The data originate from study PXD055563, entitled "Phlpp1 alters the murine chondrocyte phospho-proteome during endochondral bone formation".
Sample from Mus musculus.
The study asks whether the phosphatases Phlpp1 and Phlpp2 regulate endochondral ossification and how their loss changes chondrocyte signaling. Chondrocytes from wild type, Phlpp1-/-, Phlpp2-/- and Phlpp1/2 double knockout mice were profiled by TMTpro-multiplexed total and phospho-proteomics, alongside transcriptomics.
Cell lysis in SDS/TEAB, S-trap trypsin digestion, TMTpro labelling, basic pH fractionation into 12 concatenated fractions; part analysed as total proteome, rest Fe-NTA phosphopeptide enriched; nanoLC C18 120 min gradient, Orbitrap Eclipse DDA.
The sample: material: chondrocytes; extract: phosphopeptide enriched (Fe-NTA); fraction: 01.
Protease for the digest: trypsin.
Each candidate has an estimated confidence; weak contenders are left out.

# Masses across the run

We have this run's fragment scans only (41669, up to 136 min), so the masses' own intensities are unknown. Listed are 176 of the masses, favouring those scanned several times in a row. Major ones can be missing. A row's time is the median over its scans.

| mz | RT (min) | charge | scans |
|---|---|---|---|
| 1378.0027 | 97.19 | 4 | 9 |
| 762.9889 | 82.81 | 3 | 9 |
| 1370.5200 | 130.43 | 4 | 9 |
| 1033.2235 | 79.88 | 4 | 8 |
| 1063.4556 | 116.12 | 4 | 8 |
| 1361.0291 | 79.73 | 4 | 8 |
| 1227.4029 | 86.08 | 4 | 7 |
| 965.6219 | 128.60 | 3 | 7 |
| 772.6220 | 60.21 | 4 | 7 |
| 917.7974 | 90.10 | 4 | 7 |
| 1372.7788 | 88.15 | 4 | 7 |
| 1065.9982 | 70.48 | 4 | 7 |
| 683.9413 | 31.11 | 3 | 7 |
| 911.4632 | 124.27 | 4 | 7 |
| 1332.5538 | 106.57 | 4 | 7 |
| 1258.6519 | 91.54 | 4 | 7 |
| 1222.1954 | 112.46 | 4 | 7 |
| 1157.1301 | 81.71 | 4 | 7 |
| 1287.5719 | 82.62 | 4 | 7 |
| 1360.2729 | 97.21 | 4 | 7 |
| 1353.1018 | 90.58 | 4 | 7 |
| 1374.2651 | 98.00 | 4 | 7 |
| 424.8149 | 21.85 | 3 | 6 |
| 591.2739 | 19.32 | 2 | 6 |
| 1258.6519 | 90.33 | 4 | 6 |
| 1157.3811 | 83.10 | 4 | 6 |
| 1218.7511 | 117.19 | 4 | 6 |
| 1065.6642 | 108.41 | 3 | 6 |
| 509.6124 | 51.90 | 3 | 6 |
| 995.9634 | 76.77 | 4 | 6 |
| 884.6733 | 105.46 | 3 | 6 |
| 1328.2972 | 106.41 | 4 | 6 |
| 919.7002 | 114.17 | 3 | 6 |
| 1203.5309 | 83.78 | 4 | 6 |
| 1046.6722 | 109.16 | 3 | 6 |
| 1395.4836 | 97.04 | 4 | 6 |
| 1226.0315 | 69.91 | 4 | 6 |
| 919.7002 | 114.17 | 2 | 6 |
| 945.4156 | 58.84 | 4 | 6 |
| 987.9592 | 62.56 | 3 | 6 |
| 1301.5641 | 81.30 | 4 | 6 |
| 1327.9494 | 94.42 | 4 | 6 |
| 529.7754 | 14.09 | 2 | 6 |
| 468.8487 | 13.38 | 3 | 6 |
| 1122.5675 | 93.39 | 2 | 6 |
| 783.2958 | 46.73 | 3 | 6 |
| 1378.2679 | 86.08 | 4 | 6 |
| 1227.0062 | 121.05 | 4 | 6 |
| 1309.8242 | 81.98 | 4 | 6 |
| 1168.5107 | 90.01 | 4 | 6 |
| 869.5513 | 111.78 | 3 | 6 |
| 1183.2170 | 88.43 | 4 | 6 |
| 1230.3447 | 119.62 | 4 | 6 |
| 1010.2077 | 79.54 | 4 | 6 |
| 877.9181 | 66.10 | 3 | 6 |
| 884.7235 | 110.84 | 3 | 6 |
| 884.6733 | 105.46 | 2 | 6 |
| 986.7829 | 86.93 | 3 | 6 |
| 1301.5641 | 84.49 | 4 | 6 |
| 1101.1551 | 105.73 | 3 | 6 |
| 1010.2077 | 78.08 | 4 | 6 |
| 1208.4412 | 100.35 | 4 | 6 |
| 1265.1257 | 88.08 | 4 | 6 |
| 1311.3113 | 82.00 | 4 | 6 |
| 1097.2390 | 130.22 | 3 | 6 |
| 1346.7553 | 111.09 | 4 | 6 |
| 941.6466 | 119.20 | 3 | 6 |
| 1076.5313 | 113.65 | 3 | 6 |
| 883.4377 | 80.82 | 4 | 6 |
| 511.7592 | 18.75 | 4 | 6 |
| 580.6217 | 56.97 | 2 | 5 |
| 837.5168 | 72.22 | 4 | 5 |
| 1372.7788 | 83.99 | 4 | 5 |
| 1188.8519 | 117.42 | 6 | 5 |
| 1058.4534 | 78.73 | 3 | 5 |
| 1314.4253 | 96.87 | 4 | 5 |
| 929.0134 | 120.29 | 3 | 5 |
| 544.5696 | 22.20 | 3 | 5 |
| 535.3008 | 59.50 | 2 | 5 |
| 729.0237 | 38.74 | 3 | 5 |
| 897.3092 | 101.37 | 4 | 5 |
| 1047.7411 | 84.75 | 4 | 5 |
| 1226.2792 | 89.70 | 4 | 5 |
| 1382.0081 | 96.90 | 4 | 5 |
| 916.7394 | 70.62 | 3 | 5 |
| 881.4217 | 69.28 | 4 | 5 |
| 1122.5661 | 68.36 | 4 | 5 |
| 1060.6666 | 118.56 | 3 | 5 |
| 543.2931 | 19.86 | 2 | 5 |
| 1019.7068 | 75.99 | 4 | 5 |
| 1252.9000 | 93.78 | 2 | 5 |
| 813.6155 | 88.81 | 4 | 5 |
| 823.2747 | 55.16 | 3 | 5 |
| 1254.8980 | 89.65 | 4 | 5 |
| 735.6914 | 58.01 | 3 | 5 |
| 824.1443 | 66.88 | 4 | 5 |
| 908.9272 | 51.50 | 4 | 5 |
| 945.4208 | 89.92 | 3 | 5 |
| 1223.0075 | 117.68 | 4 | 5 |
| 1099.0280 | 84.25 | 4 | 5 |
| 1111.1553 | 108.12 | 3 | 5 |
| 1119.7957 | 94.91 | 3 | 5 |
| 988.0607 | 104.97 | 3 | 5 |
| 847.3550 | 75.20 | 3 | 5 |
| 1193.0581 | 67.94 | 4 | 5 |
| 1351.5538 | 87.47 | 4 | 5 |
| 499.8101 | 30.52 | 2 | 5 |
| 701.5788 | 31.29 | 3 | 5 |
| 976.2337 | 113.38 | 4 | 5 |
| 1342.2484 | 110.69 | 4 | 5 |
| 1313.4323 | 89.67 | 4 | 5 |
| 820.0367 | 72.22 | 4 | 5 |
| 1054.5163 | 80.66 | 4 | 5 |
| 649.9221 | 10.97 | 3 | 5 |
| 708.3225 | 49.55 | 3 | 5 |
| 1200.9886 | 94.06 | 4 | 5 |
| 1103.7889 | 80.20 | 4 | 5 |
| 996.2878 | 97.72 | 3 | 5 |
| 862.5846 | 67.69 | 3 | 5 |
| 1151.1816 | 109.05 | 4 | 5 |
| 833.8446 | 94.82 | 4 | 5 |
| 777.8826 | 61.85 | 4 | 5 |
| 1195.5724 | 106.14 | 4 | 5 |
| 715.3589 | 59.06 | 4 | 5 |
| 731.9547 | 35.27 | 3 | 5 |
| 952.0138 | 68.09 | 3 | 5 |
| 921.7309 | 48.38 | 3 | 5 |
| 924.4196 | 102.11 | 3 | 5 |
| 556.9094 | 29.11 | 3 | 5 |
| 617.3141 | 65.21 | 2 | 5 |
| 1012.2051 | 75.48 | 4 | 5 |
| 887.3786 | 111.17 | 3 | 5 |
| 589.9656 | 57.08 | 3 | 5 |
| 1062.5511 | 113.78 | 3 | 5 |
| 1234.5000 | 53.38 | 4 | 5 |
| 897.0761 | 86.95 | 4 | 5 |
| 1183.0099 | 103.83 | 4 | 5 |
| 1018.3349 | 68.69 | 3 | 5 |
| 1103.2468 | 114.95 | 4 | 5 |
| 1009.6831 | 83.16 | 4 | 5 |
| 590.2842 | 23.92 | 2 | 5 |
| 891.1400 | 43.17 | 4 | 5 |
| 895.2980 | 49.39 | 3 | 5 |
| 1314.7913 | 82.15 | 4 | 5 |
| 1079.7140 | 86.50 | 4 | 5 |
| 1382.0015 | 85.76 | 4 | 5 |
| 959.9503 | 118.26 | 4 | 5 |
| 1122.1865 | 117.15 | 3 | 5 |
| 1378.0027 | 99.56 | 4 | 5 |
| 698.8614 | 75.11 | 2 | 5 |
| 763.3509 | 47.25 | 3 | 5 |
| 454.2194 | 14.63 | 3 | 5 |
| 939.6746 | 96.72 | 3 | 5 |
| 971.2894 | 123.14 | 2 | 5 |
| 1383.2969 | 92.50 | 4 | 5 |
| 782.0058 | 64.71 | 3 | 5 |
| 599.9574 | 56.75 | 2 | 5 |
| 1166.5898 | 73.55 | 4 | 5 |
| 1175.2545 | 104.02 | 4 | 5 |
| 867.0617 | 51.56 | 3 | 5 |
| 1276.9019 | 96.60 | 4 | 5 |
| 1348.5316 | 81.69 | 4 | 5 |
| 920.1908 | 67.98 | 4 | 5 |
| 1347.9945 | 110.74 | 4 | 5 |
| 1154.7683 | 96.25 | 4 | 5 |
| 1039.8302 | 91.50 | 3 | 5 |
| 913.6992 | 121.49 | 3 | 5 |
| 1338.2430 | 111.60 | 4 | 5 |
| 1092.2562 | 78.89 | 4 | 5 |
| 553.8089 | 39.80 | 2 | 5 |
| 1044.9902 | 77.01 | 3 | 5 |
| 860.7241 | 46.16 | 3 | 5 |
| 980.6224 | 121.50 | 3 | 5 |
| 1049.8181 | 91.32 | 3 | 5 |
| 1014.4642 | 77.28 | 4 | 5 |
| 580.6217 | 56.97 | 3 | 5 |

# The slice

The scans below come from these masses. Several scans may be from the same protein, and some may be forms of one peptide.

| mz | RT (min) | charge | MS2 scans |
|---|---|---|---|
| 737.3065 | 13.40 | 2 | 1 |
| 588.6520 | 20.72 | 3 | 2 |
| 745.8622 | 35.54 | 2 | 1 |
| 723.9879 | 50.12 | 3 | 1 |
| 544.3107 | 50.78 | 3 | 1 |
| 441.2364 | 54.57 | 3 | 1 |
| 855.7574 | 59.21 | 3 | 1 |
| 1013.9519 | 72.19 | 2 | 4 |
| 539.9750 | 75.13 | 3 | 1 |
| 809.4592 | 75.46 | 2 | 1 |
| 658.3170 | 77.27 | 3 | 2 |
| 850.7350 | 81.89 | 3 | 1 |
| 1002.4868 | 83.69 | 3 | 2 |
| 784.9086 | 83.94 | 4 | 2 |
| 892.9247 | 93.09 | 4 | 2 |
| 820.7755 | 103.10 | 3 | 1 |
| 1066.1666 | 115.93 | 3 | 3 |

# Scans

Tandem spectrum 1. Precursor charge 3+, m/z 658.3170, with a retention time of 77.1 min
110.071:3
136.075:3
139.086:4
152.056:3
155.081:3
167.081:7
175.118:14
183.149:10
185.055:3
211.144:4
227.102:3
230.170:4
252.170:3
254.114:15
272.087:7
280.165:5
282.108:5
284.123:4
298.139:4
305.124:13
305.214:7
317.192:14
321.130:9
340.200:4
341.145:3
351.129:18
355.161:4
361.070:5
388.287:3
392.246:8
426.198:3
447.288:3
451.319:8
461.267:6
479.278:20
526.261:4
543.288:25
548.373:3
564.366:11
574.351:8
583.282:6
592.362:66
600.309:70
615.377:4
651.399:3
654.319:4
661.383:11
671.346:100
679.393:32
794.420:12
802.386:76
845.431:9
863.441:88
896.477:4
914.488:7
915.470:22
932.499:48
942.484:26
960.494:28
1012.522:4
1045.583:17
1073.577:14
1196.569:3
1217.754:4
Candidate: (+304.21)-SSLSDS(+79.97)PLMAGPEAAR (almost certain)
From: Cyclin-C (Ccnc, Q05BN1)
Labelled peaks:
m/z 155.081: internal GP
m/z 175.118: y1
m/z 183.149: internal PL-CO
m/z 211.144: internal PL
m/z 227.102: internal PE
m/z 284.123: internal GPE
m/z 298.139: internal PEA
m/z 305.214: whole tag
m/z 317.192: y3
m/z 355.161: internal AGPE
m/z 392.246: b1
m/z 461.267: b2-H2O
m/z 479.278: b2
m/z 526.261: y5-NH3
m/z 543.288: y5
m/z 564.366: a3
m/z 574.351: b3-H2O
m/z 583.282: y6-NH3
m/z 592.362: b3
m/z 600.309: y6
m/z 651.399: a4
m/z 654.319: y7-NH3
m/z 661.383: b4-H2O
m/z 671.346: y7
m/z 679.393: b4
m/z 794.420: b5
m/z 802.386: y8
m/z 863.441: b6-H3PO4
m/z 915.470: y9
m/z 960.494: b7-H3PO4
m/z 1012.522: y10
m/z 1073.577: b8-H3PO4
m/z 1196.569: y12-H3PO4

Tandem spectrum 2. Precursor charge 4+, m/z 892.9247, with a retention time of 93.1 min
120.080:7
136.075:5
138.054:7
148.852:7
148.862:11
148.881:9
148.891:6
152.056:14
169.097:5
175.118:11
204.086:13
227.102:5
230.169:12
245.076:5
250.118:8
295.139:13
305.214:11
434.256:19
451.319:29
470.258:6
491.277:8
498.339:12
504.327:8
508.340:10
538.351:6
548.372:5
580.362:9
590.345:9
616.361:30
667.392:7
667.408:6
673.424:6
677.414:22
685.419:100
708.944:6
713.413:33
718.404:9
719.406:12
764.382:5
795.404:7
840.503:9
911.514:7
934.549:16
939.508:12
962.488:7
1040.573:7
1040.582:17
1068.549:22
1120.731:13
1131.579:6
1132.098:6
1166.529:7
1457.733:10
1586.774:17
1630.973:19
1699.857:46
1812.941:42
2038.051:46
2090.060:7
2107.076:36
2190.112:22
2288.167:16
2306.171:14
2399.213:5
Candidate: (+304.21)-ELS(+79.97)PPEEPTS(+79.97)PQIIEQSSDAEGREPILR (highly likely); (+304.21)-ELS(+79.97)PPEEPT(+79.97)SPQIIEQSSDAEGREPILR (less likely)
The site of the modification is ambiguous.
From: Zinc finger and BTB domain containing 37 (Zbtb37, Q8C3U9)
Labelled peaks, assuming the first:
m/z 175.118: y1
m/z 227.102: internal PE
m/z 305.214: whole tag
m/z 434.256: b1
m/z 498.339: y4
m/z 616.361: b3-H3PO4
m/z 713.413: b4-H3PO4
m/z 840.503: y7
m/z 939.508: b6-H3PO4
m/z 962.488: y17-NH3²⁺
m/z 1040.582: y9
m/z 1068.549: b7-H3PO4
m/z 1166.529: b7
m/z 1457.733: y13
m/z 1586.774: y14
m/z 1699.857: y15
m/z 1812.941: y16
m/z 2038.051: y18
m/z 2107.076: y19-H3PO4

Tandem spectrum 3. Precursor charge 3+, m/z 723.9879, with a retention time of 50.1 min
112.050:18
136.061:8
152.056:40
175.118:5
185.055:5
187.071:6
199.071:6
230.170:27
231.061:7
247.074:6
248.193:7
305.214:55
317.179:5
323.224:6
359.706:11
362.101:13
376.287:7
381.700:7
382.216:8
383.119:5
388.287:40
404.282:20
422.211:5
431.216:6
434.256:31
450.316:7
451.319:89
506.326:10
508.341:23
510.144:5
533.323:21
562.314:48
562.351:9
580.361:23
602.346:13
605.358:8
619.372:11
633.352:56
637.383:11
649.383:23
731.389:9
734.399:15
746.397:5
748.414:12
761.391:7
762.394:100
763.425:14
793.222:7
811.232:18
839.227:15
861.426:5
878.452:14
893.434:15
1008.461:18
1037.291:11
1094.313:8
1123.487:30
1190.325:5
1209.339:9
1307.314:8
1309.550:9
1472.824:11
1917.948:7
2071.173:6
Candidate: (+304.21)-EQAEMDDADNS(+79.97)EK(+304.21) (almost certain)
From: Serine/threonine-protein kinase PRP4 homolog (Prp4k, Q61136)
Labelled peaks:
m/z 187.071: internal DA
m/z 231.061: internal DD
m/z 247.074: internal MD
m/z 305.214: whole tag
m/z 362.101: internal MDD
m/z 382.216: y4-H3PO4²⁺
m/z 434.256: b1
m/z 451.319: y1
m/z 562.314: b2
m/z 562.351: y2-H2O
m/z 580.361: y2
m/z 605.358: a3
m/z 633.352: b3
m/z 649.383: y3-H3PO4
m/z 734.399: a4
m/z 762.394: b4
m/z 763.425: y4-H3PO4
m/z 878.452: y5-H3PO4
m/z 893.434: b5
m/z 1008.461: b6
m/z 1123.487: b7
m/z 1309.550: b9

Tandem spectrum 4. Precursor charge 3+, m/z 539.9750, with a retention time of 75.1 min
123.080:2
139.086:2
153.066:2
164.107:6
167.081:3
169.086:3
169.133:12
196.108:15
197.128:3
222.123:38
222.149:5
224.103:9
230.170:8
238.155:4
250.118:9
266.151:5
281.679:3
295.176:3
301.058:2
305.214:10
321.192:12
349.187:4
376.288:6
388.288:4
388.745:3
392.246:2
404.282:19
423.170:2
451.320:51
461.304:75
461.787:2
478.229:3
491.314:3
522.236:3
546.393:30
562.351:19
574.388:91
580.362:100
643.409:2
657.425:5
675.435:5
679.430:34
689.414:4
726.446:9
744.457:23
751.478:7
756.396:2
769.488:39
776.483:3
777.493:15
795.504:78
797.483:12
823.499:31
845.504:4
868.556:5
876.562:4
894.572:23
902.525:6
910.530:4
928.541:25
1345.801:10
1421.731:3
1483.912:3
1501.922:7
Candidate: (+304.21)-VGITS(+79.97)PVEK(+304.21) (almost certain)
From: Histone-lysine N-methyltransferase 2D (Kmt2d, Q6PDK2)
Labelled peaks:
m/z 169.133: internal PV-CO
m/z 197.128: internal PV
m/z 281.679: y2-H2O²⁺
m/z 305.214: whole tag
m/z 376.288: a1
m/z 388.745: y4²⁺
m/z 404.282: b1
m/z 451.320: y1
m/z 461.304: b2
m/z 546.393: a3
m/z 562.351: y2-H2O
m/z 574.388: b3
m/z 580.362: y2
m/z 657.425: b4-H2O
m/z 675.435: b4
m/z 679.430: y3
m/z 744.457: b5-H3PO4
m/z 776.483: y4
m/z 845.504: y5-H3PO4

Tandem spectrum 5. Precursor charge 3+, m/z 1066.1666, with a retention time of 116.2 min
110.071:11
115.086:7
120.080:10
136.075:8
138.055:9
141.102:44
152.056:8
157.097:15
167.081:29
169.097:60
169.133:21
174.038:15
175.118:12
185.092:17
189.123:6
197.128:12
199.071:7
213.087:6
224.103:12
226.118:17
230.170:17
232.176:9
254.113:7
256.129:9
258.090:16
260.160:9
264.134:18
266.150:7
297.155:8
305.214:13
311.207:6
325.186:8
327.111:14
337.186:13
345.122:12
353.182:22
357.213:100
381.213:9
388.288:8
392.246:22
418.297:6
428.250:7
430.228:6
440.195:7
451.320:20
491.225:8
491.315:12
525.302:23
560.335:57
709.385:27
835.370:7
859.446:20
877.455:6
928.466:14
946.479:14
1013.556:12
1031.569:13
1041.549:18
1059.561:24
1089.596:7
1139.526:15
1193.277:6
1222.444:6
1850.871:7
Candidate: (+304.21)-SVS(+79.97)PSDSLPC(+57.02)SLAGS(+79.97)PTPSPVPSPAPAGL (about even); (+304.21)-SVS(+79.97)PSDSLPC(+57.02)SLAGSPT(+79.97)PSPVPSPAPAGL (less likely); (+304.21)-SVS(+79.97)PSDSLPC(+57.02)S(+79.97)LAGSPTPSPVPSPAPAGL (less likely); (+304.21)-SVSPSDS(+79.97)LPC(+57.02)SLAGS(+79.97)PTPSPVPSPAPAGL (less likely)
The site of the modification is ambiguous.
From: Krueppel-like factor 16 (Klf16, P58334), if the peptide is right
Labelled peaks, assuming the first:
m/z 189.123: y2
m/z 226.118: internal PAG
m/z 256.129: internal SPA
m/z 260.160: y3
m/z 266.150: internal PAP
m/z 297.155: internal APAG
m/z 305.214: whole tag
m/z 327.111: internal PC(+57.02)S-H2O
m/z 337.186: internal PAPA
m/z 345.122: internal PC(+57.02)S
m/z 353.182: internal PSPA
m/z 357.213: y4
m/z 381.213: internal PSPV
m/z 392.246: b1
m/z 428.250: y5
m/z 491.315: b2
m/z 525.302: y6
m/z 560.335: b3-H3PO4
m/z 709.385: y8
m/z 859.446: b6-H3PO4
m/z 946.479: b7-H3PO4
m/z 1059.561: b8-H3PO4
m/z 1089.596: y12
m/z 1139.526: b8-H2O

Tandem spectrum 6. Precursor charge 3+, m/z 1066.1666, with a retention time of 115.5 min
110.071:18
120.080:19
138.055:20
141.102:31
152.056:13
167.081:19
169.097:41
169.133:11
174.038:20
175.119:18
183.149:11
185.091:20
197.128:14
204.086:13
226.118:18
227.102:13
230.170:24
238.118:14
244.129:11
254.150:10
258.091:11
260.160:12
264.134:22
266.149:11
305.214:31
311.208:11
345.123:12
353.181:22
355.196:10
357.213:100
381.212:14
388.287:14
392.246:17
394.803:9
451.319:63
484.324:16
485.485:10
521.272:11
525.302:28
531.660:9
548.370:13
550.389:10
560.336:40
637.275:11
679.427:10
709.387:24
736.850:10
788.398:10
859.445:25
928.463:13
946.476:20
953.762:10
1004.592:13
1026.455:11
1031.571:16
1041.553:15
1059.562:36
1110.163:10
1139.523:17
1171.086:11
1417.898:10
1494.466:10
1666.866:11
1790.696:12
Candidate: (+304.21)-SVS(+79.97)PSDSLPC(+57.02)SLAGSPTPS(+79.97)PVPSPAPAGL (about even); (+304.21)-SVS(+79.97)PSDSLPC(+57.02)SLAGS(+79.97)PTPSPVPSPAPAGL (less likely); (+304.21)-SVS(+79.97)PSDSLPC(+57.02)SLAGSPT(+79.97)PSPVPSPAPAGL (less likely)
The site of the modification is ambiguous.
From: Krueppel-like factor 16 (Klf16, P58334), if the peptide is right
Labelled peaks, assuming the first:
m/z 226.118: internal PAG
m/z 260.160: y3
m/z 266.149: internal PAP
m/z 305.214: whole tag
m/z 345.123: internal PC(+57.02)S
m/z 353.181: internal PSPA
m/z 357.213: y4
m/z 381.212: internal PVPS
m/z 392.246: b1
m/z 521.272: internal PSPAPA
m/z 525.302: y6
m/z 560.336: b3-H3PO4
m/z 709.387: y8
m/z 859.445: b6-H3PO4
m/z 946.476: b7-H3PO4
m/z 1059.562: b8-H3PO4
m/z 1139.523: b8-H2O

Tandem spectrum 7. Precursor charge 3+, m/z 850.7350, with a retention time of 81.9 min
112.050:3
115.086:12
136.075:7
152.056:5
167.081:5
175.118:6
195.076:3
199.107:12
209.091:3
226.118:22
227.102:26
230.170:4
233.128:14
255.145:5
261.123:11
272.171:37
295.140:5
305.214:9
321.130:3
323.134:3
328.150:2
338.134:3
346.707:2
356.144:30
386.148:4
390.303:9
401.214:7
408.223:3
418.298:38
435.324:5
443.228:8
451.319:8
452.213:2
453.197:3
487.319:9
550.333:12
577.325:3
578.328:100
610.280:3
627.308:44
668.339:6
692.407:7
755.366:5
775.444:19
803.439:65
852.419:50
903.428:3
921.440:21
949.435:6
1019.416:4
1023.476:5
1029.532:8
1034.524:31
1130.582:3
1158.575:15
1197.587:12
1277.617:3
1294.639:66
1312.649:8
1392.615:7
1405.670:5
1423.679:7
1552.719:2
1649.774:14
Candidate: (+304.21)-LC(+57.02)PQPEEPYLS(+79.97)PQPEEPR (almost certain)
From: Histone-lysine N-methyltransferase 2D (Kmt2d, Q6PDK2)
Labelled peaks:
m/z 136.075: imm(Y)
m/z 175.118: y1
m/z 199.107: internal PE-CO
m/z 209.091: internal PE-H2O
m/z 226.118: internal PQ
m/z 227.102: internal PE
m/z 233.128: internal PY-CO
m/z 255.145: y2-NH3
m/z 261.123: internal PY
m/z 272.171: y2
m/z 305.214: whole tag
m/z 338.134: internal PEE-H2O
m/z 356.144: internal PEE
m/z 386.148: internal C(+57.02)PQ
m/z 390.303: a1
m/z 401.214: y3
m/z 418.298: b1
m/z 452.213: internal PQPE
m/z 453.197: internal PEEP
m/z 550.333: a2
m/z 578.328: b2
m/z 610.280: y5-NH3
m/z 627.308: y5
m/z 755.366: y6
m/z 775.444: a4
m/z 803.439: b4
m/z 852.419: y7
m/z 921.440: y8-H3PO4
m/z 1019.416: y8
m/z 1029.532: b6
m/z 1034.524: y9-H3PO4
m/z 1130.582: a7
m/z 1158.575: b7
m/z 1197.587: y10-H3PO4
m/z 1294.639: y11-H3PO4
m/z 1392.615: y11
m/z 1423.679: y12-H3PO4
m/z 1552.719: y13-H3PO4
m/z 1649.774: y14-H3PO4

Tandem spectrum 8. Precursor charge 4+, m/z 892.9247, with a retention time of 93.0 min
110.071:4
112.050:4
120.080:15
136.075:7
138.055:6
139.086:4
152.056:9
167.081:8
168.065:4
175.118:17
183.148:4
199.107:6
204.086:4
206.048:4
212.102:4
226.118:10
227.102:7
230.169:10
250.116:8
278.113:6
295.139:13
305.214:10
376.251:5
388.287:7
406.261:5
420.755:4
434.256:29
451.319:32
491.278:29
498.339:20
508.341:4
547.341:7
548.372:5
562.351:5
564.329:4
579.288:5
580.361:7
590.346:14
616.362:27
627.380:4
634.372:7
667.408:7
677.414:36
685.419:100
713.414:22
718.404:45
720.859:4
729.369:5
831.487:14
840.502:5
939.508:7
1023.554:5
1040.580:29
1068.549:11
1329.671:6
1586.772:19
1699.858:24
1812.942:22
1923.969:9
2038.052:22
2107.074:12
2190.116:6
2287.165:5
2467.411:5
Same precursor as scan 2 and at about the same time. Shared peaks include that scan's y1, y4, y7, y9, y14, y15, y16 and y18.
Candidate: (+304.21)-ELS(+79.97)PPEEPTS(+79.97)PQIIEQSSDAEGREPILR (highly likely); (+304.21)-ELSPPEEPT(+79.97)S(+79.97)PQIIEQSSDAEGREPILR (less likely)
The site of the modification is ambiguous.
From: Zinc finger and BTB domain containing 37 (Zbtb37, Q8C3U9)
Labelled peaks, assuming the first:
m/z 175.118: y1
m/z 305.214: whole tag
m/z 406.261: a1
m/z 420.755: y7²⁺
m/z 434.256: b1
m/z 498.339: y4
m/z 547.341: b2
m/z 616.362: b3-H3PO4
m/z 627.380: y5
m/z 713.414: b4-H3PO4
m/z 720.859: y13-NH3²⁺
m/z 729.369: y13²⁺
m/z 840.502: y7
m/z 939.508: b6-H3PO4
m/z 1023.554: y9-NH3
m/z 1040.580: y9
m/z 1068.549: b7-H3PO4
m/z 1329.671: y12
m/z 1586.772: y14
m/z 1699.858: y15
m/z 1812.942: y16
m/z 1923.969: y17-NH3
m/z 2038.052: y18
m/z 2107.074: y19-H3PO4

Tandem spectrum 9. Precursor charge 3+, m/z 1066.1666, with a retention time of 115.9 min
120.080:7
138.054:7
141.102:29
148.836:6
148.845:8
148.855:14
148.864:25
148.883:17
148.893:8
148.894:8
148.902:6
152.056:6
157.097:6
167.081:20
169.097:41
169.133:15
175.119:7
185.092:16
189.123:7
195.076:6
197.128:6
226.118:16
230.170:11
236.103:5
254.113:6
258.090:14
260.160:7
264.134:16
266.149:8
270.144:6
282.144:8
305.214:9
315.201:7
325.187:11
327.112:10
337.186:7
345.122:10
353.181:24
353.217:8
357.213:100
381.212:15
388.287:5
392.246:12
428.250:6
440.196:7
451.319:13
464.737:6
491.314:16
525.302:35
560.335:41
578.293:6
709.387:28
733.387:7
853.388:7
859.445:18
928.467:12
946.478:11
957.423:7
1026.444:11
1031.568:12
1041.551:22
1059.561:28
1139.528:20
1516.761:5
Candidate: (+304.21)-SVS(+79.97)PSDSLPC(+57.02)SLAGSPTPS(+79.97)PVPSPAPAGL (less likely); (+304.21)-SVS(+79.97)PSDSLPC(+57.02)SLAGS(+79.97)PTPSPVPSPAPAGL (less likely); (+304.21)-SVS(+79.97)PSDSLPC(+57.02)SLAGSPT(+79.97)PSPVPSPAPAGL (less likely)
The site of the modification is ambiguous.
From: Krueppel-like factor 16 (Klf16, P58334)
Labelled peaks, assuming the first:
m/z 189.123: y2
m/z 226.118: internal PAG
m/z 260.160: y3
m/z 264.134: internal PSP-H2O
m/z 266.149: internal PAP
m/z 282.144: internal PSP
m/z 305.214: whole tag
m/z 327.112: internal PC(+57.02)S-H2O
m/z 337.186: internal PAPA
m/z 345.122: internal PC(+57.02)S
m/z 353.181: internal PSPA
m/z 357.213: y4
m/z 381.212: internal PVPS
m/z 392.246: b1
m/z 428.250: y5
m/z 491.314: b2
m/z 525.302: y6
m/z 560.335: b3-H3PO4
m/z 709.387: y8
m/z 859.445: b6-H3PO4
m/z 946.478: b7-H3PO4
m/z 957.423: b6
m/z 1026.444: b7-H2O
m/z 1059.561: b8-H3PO4
m/z 1139.528: b8-H2O
m/z 1516.761: b12-H3PO4

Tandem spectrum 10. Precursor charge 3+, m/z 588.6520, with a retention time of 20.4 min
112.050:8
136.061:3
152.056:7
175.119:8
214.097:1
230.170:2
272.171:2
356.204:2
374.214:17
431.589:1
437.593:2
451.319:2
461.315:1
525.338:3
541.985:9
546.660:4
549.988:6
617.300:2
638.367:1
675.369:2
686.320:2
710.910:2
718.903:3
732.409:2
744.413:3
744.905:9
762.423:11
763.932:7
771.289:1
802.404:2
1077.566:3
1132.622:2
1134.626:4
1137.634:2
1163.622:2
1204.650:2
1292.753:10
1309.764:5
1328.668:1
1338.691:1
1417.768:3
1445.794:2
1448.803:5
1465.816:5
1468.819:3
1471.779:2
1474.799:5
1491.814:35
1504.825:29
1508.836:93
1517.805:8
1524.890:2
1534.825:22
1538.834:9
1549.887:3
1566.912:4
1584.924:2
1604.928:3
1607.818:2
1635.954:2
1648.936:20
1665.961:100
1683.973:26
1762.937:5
Candidate: (+304.21)-RSK(+304.21)S(+79.97)QDQAR (more likely than not); (+304.21)-RS(+79.97)K(+304.21)SQDQAR (less likely)
The site of the modification is ambiguous.
From: Serine/threonine-protein kinase PRP4 homolog (Prp4k, Q61136)
Labelled peaks, assuming the first:
m/z 175.119: y1
m/z 356.204: y3-H2O
m/z 374.214: y3
m/z 461.315: b1
m/z 525.338: b4-H3PO4²⁺
m/z 617.300: y5
m/z 686.320: y6-H3PO4
m/z 710.910: b7-H3PO4²⁺
m/z 1292.753: b6-H3PO4

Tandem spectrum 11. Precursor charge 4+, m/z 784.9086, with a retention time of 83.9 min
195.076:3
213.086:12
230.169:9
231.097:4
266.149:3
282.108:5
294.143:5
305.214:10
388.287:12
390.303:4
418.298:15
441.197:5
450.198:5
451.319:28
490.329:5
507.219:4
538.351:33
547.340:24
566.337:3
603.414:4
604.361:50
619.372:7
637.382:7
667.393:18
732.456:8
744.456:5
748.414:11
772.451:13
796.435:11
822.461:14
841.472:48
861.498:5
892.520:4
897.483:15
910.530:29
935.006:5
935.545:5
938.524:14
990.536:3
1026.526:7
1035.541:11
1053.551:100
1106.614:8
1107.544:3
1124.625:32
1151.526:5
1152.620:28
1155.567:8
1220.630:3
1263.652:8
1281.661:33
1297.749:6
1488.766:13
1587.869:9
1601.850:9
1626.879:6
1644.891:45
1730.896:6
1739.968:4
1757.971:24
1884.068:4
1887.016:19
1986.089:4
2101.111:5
Candidate: (+304.21)-LEGPAS(+79.97)PDVELGK(+304.21)EETEESK(+304.21) (almost certain)
From: Histone-lysine N-methyltransferase 2D (Kmt2d, Q6PDK2)
Labelled peaks:
m/z 213.086: internal PD
m/z 231.097: internal ET
m/z 305.214: whole tag
m/z 390.303: a1
m/z 418.298: b1
m/z 441.197: internal PDVE
m/z 451.319: y1
m/z 490.329: internal GK(+304.21)
m/z 538.351: y2
m/z 547.340: b2
m/z 603.414: internal LGK(+304.21)
m/z 604.361: b3
m/z 619.372: internal GK(+304.21)E
m/z 667.393: y3
m/z 732.456: internal ELGK(+304.21)
m/z 744.456: a5
m/z 748.414: internal GK(+304.21)EE
m/z 772.451: b5
m/z 796.435: y4
m/z 841.472: b6-H3PO4
m/z 897.483: y5
m/z 935.006: y11-H2O²⁺
m/z 938.524: b7-H3PO4
m/z 1026.526: y6
m/z 1053.551: b8-H3PO4
m/z 1151.526: b8
m/z 1152.620: b9-H3PO4
m/z 1155.567: y7
m/z 1281.661: b10-H3PO4
m/z 1587.869: y8
m/z 1626.879: y9-H2O
m/z 1644.891: y9
m/z 1739.968: y10-H2O
m/z 1757.971: y10
m/z 1884.068: b13-H3PO4
m/z 1887.016: y11
m/z 1986.089: y12
m/z 2101.111: y13

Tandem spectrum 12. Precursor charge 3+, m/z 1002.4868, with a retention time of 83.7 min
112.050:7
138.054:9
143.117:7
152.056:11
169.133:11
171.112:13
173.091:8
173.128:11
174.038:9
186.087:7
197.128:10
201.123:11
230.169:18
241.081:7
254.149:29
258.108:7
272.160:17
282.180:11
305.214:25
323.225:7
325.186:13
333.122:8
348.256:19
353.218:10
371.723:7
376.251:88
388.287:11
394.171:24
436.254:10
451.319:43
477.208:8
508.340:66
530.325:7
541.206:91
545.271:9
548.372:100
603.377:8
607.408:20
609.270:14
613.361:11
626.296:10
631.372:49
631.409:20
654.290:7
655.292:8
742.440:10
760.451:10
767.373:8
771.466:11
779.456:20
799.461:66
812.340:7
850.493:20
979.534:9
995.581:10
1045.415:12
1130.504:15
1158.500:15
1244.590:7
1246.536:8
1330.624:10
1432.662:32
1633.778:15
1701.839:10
Candidate: (+304.21)-APGTPAPVQEENDSTAFMET(+79.97)PK(+304.21) (highly likely)
From: Proliferation marker protein Ki-67 (Mki67, E9PVX6)
Labelled peaks:
m/z 305.214: whole tag
m/z 325.186: internal PVQ
m/z 348.256: a1
m/z 376.251: b1
m/z 451.319: y1
m/z 530.325: b3
m/z 548.372: y2
m/z 603.377: a4
m/z 613.361: b4-H2O
m/z 631.372: b4
m/z 631.409: y3-H3PO4
m/z 760.451: y4-H3PO4
m/z 771.466: a6
m/z 799.461: b6
m/z 995.581: b8
m/z 1130.504: y17-H2O²⁺

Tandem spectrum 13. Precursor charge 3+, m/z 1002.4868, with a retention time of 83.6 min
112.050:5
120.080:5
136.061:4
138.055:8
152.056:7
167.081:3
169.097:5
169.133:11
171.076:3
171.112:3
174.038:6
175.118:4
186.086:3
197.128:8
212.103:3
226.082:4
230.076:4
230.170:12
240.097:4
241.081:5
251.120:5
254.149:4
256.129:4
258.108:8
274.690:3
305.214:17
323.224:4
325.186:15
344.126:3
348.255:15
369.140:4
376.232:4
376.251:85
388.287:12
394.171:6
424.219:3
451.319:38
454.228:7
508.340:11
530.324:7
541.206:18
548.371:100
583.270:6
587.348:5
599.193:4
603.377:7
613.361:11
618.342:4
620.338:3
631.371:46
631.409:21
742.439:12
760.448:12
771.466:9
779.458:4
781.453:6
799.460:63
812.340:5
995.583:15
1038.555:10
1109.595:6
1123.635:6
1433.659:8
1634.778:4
Same precursor as scan 12 and at about the same time. The peaks in common include that scan's b1, b3, b4, b6, b8, y1 and y2.
Candidate: (+304.21)-APGTPAPVQEENDSTAFMET(+79.97)PK(+304.21) (almost certain)
From: Proliferation marker protein Ki-67 (Mki67, E9PVX6)
Labelled peaks:
m/z 120.080: imm(F)
m/z 169.097: internal PA
m/z 169.133: internal PV-CO
m/z 197.128: internal PV
m/z 230.076: internal ND
m/z 240.097: internal QE-H2O
m/z 256.129: internal PGT
m/z 258.108: internal QE
m/z 274.690: y2²⁺
m/z 305.214: whole tag
m/z 325.186: internal PVQ
m/z 348.255: a1
m/z 376.251: b1
m/z 424.219: internal PGTPA
m/z 451.319: y1
m/z 454.228: internal PVQE
m/z 530.324: b3
m/z 548.371: y2
m/z 583.270: internal PVQEE
m/z 603.377: a4
m/z 613.361: b4-H2O
m/z 631.371: b4
m/z 631.409: y3-H3PO4
m/z 760.448: y4-H3PO4
m/z 771.466: a6
m/z 781.453: b6-H2O
m/z 799.460: b6
m/z 995.583: b8
m/z 1038.555: y6-H3PO4
m/z 1109.595: y7-H3PO4
m/z 1123.635: b9

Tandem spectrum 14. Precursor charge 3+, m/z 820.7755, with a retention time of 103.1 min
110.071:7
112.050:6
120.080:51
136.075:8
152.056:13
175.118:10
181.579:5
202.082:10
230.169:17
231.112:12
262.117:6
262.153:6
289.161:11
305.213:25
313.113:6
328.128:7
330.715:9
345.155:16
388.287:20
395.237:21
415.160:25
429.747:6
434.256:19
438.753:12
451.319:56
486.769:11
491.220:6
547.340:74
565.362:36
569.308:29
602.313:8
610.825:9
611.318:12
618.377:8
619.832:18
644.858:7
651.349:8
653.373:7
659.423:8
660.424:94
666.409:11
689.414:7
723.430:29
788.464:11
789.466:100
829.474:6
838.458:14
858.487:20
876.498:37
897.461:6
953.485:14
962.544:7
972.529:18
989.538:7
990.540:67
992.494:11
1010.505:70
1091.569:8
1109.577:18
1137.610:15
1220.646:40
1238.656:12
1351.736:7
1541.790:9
Candidate: (+304.21)-ELLESNFTLVGDDGTNK(+304.21) (almost certain)
From: PAT complex subunit CCDC47 (Ccdc47, Q9D024)
Labelled peaks:
m/z 120.080: imm(F)
m/z 202.082: internal SN
m/z 262.117: internal NF
m/z 305.213: whole tag
m/z 434.256: b1
m/z 451.319: y1
m/z 547.340: b2
m/z 565.362: y2
m/z 660.424: b3
m/z 666.409: y3
m/z 723.430: y4
m/z 789.466: b4
m/z 838.458: y5
m/z 858.487: b5-H2O
m/z 876.498: b5
m/z 953.485: y6
m/z 962.544: a6
m/z 972.529: b6-H2O
m/z 990.540: b6
m/z 992.494: y7-H2O
m/z 1010.505: y7
m/z 1091.569: y8-H2O
m/z 1109.577: y8
m/z 1137.610: b7
m/z 1220.646: b8-H2O
m/z 1238.656: b8
m/z 1351.736: b9

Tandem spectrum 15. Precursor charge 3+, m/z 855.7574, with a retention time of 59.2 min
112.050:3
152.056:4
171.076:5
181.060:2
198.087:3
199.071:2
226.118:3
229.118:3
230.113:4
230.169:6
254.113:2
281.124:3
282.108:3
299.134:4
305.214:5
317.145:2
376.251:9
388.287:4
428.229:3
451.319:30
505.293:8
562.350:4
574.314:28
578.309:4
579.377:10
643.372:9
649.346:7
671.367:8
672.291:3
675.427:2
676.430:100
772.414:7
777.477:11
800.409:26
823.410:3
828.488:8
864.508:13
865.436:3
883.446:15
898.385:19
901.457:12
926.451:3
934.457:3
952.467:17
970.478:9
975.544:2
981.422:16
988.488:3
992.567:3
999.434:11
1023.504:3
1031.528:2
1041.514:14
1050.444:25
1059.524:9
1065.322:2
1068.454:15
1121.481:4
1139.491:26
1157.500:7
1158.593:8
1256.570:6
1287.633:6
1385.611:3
Candidate: (+304.21)-AES(+79.97)PETSAVESTQSTPQK(+304.21) (almost certain)
From: Sister chromatid cohesion protein PDS5 homolog B (Pds5b, Q4VA53)
Labelled peaks:
m/z 226.118: internal PQ
m/z 229.118: internal VE
m/z 230.113: internal TQ
m/z 299.134: internal STQ-H2O
m/z 305.214: whole tag
m/z 317.145: internal STQ
m/z 376.251: b1
m/z 451.319: y1
m/z 505.293: b2
m/z 562.350: y2-NH3
m/z 574.314: b3-H3PO4
m/z 579.377: y2
m/z 671.367: b4-H3PO4
m/z 672.291: b3
m/z 676.430: y3
m/z 777.477: y4
m/z 800.409: b5-H3PO4
m/z 864.508: y5
m/z 898.385: b5
m/z 901.457: b6-H3PO4
m/z 975.544: y6-NH3
m/z 981.422: b6-H2O
m/z 988.488: b7-H3PO4
m/z 992.567: y6
m/z 999.434: b6
m/z 1059.524: b8-H3PO4
m/z 1068.454: b7-H2O
m/z 1139.491: b8-H2O
m/z 1157.500: b8
m/z 1158.593: b9-H3PO4
m/z 1256.570: b9
m/z 1287.633: b10-H3PO4
m/z 1385.611: b10

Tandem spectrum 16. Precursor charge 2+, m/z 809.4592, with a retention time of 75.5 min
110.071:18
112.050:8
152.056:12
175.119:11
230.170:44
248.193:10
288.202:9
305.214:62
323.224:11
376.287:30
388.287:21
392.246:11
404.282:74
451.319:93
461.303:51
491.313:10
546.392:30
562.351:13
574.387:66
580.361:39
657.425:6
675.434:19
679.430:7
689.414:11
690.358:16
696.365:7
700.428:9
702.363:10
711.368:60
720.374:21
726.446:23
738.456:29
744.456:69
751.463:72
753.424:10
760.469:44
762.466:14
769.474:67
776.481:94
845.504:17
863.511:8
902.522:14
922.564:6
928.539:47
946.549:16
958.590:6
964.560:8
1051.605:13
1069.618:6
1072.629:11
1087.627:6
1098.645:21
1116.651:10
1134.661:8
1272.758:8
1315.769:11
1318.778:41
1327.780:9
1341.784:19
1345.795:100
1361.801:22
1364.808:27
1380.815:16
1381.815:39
The same neutral mass as scan 4, at another charge and at about the same time. Recurring here: that scan's b1, b2, b3, b4, y1, y2, y3 and y4.
Candidate: (+304.21)-VGITS(+79.97)PVEK(+304.21) (almost certain)
From: Histone-lysine N-methyltransferase 2D (Kmt2d, Q6PDK2)
Labelled peaks:
m/z 305.214: whole tag
m/z 376.287: a1
m/z 404.282: b1
m/z 451.319: y1
m/z 461.303: b2
m/z 546.392: a3
m/z 562.351: y2-H2O
m/z 574.387: b3
m/z 580.361: y2
m/z 657.425: b4-H2O
m/z 675.434: b4
m/z 679.430: y3
m/z 744.456: b5-H3PO4
m/z 760.469: p-H3PO4²⁺
m/z 776.481: y4
m/z 845.504: y5-H3PO4
m/z 946.549: y6-H3PO4
m/z 1069.618: b8-H3PO4
m/z 1116.651: y8-H3PO4

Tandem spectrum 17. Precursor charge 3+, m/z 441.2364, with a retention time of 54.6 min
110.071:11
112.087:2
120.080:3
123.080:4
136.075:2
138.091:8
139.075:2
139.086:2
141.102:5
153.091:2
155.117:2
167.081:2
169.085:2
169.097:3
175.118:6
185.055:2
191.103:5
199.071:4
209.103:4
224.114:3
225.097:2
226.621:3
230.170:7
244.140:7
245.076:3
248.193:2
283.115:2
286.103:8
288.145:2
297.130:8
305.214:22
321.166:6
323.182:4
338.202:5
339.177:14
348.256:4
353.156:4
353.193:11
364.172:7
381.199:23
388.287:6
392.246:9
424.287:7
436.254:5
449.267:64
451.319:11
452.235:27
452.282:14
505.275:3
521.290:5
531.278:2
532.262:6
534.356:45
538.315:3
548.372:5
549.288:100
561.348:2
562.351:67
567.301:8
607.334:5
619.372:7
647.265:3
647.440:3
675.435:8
Candidate: (+304.21)-SGLLPAHS(+79.97)R (almost certain)
From: Testis-expressed protein 2 (Tex2, Q6ZPJ0)
Labelled peaks:
m/z 110.071: imm(H)
m/z 112.087: imm(R-NH3)
m/z 141.102: internal PA-CO
m/z 169.097: internal PA
m/z 175.118: y1
m/z 191.103: y3-H3PO4²⁺
m/z 209.103: internal AH
m/z 226.621: y4-H3PO4²⁺
m/z 244.140: y2-H3PO4
m/z 305.214: whole tag
m/z 381.199: y3-H3PO4
m/z 392.246: b1
m/z 449.267: b2
m/z 452.235: y4-H3PO4
m/z 534.356: a3
m/z 549.288: y5-H3PO4
m/z 562.351: b3
m/z 647.265: y5
m/z 647.440: a4
m/z 675.435: b4

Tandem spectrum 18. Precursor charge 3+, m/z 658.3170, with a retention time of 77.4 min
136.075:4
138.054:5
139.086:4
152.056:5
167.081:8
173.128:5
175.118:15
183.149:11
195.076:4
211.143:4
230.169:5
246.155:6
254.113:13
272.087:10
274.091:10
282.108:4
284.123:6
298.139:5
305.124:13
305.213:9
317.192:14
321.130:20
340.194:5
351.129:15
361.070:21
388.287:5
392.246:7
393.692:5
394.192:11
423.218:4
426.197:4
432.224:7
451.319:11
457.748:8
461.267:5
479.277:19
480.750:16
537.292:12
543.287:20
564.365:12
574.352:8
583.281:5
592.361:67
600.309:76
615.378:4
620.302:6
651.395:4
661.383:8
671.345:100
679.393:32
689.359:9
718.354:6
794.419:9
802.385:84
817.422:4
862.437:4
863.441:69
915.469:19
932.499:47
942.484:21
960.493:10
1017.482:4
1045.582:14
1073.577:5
Same precursor as scan 1 and at about the same time. Shared peaks include scan 1's b5, y1, y3, y5, y6, y7, y8 and y9.
Candidate: (+304.21)-SSLSDS(+79.97)PLMAGPEAAR (almost certain)
From: Cyclin-C (Ccnc, Q05BN1)
Labelled peaks:
m/z 175.118: y1
m/z 183.149: internal PL-CO
m/z 211.143: internal PL
m/z 246.155: y2
m/z 284.123: internal GPE
m/z 298.139: internal PEA
m/z 305.213: whole tag
m/z 317.192: y3
m/z 392.246: b1
m/z 461.267: b2-H2O
m/z 479.277: b2
m/z 543.287: y5
m/z 564.365: a3
m/z 574.352: b3-H2O
m/z 583.281: y6-NH3
m/z 592.361: b3
m/z 600.309: y6
m/z 651.395: a4
m/z 661.383: b4-H2O
m/z 671.345: y7
m/z 679.393: b4
m/z 794.419: b5
m/z 802.385: y8
m/z 863.441: b6-H3PO4
m/z 915.469: y9
m/z 960.493: b7-H3PO4
m/z 1073.577: b8-H3PO4

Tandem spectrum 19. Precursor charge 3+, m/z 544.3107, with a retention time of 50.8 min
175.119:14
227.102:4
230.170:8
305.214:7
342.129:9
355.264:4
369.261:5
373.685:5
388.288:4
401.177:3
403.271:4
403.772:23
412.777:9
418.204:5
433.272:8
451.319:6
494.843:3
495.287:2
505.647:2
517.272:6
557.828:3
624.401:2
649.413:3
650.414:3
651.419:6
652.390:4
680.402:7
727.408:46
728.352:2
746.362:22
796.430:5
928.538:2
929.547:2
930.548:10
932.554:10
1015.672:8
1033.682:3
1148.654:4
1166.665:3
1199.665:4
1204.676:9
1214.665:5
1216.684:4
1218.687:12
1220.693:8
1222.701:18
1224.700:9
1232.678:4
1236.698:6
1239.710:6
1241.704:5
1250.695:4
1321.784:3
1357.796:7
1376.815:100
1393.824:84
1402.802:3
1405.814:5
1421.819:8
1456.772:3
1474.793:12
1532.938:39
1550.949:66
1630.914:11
Candidate: (+304.21)-K(+304.21)S(+79.97)PIVNER (almost certain)
From: Serine/threonine-protein kinase PRP4 homolog (Prp4k, Q61136)
Labelled peaks:
m/z 175.119: y1
m/z 305.214: whole tag
m/z 369.261: b1²⁺
m/z 401.177: y3-NH3
m/z 403.772: b2-H3PO4²⁺
m/z 418.204: y3
m/z 517.272: y4
m/z 557.828: b4²⁺
m/z 727.408: y6
m/z 796.430: y7-H3PO4
m/z 1630.914: p

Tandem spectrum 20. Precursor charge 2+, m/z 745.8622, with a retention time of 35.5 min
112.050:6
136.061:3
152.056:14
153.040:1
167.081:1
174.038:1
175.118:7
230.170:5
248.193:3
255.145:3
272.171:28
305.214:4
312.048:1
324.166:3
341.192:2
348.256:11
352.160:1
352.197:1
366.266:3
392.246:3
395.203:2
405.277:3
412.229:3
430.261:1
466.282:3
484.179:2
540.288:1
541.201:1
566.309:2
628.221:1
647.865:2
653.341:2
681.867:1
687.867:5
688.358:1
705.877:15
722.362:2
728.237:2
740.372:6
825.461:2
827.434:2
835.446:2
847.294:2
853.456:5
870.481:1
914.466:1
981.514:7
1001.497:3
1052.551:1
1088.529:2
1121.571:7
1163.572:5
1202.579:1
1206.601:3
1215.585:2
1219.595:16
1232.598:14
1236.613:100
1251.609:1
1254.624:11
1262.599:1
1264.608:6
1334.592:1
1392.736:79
Candidate: (+304.21)-SSSVSSVNS(+79.97)PR (highly likely)
From: Isoform NB2 of Voltage-dependent N-type calcium channel subunit alpha-1B (Cacna1b, O55017-2)
Labelled peaks:
m/z 175.118: y1
m/z 255.145: y2-NH3
m/z 272.171: y2
m/z 305.214: whole tag
m/z 341.192: y3-H3PO4
m/z 392.246: b1
m/z 566.309: b3
m/z 827.434: y8-H3PO4
m/z 914.466: y9-H3PO4
m/z 1001.497: y10-H3PO4
m/z 1052.551: b8
m/z 1121.571: b9-H3PO4

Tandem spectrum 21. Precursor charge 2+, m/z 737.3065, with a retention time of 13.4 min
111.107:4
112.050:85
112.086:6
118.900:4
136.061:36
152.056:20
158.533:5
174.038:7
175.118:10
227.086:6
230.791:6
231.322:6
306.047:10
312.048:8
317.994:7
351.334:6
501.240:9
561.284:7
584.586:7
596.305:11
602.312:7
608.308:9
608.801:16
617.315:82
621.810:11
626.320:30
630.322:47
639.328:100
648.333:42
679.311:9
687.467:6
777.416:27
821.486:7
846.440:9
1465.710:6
Candidate: (+304.21)-NRSDS(+79.97)S(+79.97)TSR (less likely); (+304.21)-NRSDS(+79.97)STS(+79.97)R (less likely); (+304.21)-NRSDS(+79.97)ST(+79.97)SR (less likely); (+304.21)-NRSDSS(+79.97)TS(+79.97)R (less likely)
The site of the modification is ambiguous.
From: Zinc finger CCCH-type antiviral protein 1 (Zc3hav1, Q3UPF5), if the peptide is right
Labelled peaks, assuming the first:
m/z 112.086: imm(R-NH3)
m/z 175.118: y1
m/z 777.416: b4
m/z 846.440: b5-H3PO4

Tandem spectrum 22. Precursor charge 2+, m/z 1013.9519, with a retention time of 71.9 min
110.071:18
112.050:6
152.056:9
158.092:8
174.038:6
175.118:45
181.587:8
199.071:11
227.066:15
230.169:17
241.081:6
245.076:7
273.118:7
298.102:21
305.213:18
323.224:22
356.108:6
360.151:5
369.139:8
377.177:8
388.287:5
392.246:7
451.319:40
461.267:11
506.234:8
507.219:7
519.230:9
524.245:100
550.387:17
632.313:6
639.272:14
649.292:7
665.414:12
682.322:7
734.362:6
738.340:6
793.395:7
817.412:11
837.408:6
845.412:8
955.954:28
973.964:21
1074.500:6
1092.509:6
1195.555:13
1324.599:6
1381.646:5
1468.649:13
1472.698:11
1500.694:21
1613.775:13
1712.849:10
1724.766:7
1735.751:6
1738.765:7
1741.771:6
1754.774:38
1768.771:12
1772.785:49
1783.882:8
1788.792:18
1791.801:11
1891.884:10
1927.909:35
Candidate: (+304.21)-SS(+79.97)GSETEQVVDFSDR (highly likely)
From: Histone acetyltransferase KAT7 (Kat7, Q5SVQ0)
Labelled peaks:
m/z 158.092: y1-NH3
m/z 175.118: y1
m/z 273.118: y2-NH3
m/z 305.213: whole tag
m/z 360.151: y3-NH3
m/z 377.177: y3
m/z 392.246: b1
m/z 461.267: b2-H3PO4
m/z 506.234: y4-H2O
m/z 507.219: y4-NH3
m/z 524.245: y4
m/z 639.272: y5
m/z 734.362: b5-H3PO4
m/z 738.340: y6
m/z 837.408: y7
m/z 1092.509: b8-H3PO4
m/z 1195.555: y10
m/z 1324.599: y11
m/z 1468.649: y13

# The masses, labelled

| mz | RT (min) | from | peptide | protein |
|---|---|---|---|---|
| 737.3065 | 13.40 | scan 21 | (+304.21)-NRSDS(+79.97)S(+79.97)TSR (only a guess) | Zc3hav1, if the peptide is right |
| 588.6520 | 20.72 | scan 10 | (+304.21)-RSK(+304.21)S(+79.97)QDQAR (site uncertain) | Prp4k |
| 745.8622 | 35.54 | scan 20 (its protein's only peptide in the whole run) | (+304.21)-SSSVSSVNS(+79.97)PR | Cacna1b (rests on one peptide) |
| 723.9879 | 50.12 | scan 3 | (+304.21)-EQAEMDDADNS(+79.97)EK(+304.21) | Prp4k |
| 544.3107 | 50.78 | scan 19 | (+304.21)-K(+304.21)S(+79.97)PIVNER | Prp4k |
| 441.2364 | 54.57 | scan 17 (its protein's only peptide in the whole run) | (+304.21)-SGLLPAHS(+79.97)R | Tex2 (rests on one peptide) |
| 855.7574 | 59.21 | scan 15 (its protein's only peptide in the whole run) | (+304.21)-AES(+79.97)PETSAVESTQSTPQK(+304.21) | Pds5b (rests on one peptide) |
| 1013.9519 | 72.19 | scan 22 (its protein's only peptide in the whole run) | (+304.21)-SS(+79.97)GSETEQVVDFSDR | Kat7 (rests on one peptide) |
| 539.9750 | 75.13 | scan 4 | (+304.21)-VGITS(+79.97)PVEK(+304.21) | Kmt2d |
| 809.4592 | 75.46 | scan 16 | (+304.21)-VGITS(+79.97)PVEK(+304.21) | Kmt2d |
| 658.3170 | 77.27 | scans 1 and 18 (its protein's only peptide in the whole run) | (+304.21)-SSLSDS(+79.97)PLMAGPEAAR | Ccnc (rests on one peptide) |
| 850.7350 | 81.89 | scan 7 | (+304.21)-LC(+57.02)PQPEEPYLS(+79.97)PQPEEPR | Kmt2d |
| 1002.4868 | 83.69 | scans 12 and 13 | (+304.21)-APGTPAPVQEENDSTAFMET(+79.97)PK(+304.21) | Mki67 |
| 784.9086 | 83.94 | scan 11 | (+304.21)-LEGPAS(+79.97)PDVELGK(+304.21)EETEESK(+304.21) | Kmt2d |
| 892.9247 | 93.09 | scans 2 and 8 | (+304.21)-ELS(+79.97)PPEEPTS(+79.97)PQIIEQSSDAEGREPILR (site uncertain) | Zbtb37 |
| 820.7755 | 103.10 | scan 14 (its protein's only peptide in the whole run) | (+304.21)-ELLESNFTLVGDDGTNK(+304.21) | Ccdc47 (rests on one peptide) |
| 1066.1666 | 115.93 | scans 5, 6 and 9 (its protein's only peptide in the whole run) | (+304.21)-SVS(+79.97)PSDSLPC(+57.02)SLAGSPTPS(+79.97)PVPSPAPAGL (only a guess) | Klf16, if the peptide is right (rests on one peptide) |

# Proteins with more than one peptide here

- Scans 3, 10 and 19: 3 peptides of Serine/threonine-protein kinase PRP4 homolog (Prp4k, Q61136). These scans cover residues 11-23, 230-238 and 277-284 of its 1007 residues.
- Scans 4, 7, 11 and 16: 3 peptides of Histone-lysine N-methyltransferase 2D (Kmt2d, Q6PDK2). These scans cover residues 717-734, 1622-1641 and 2593-2601 of its 5588 residues.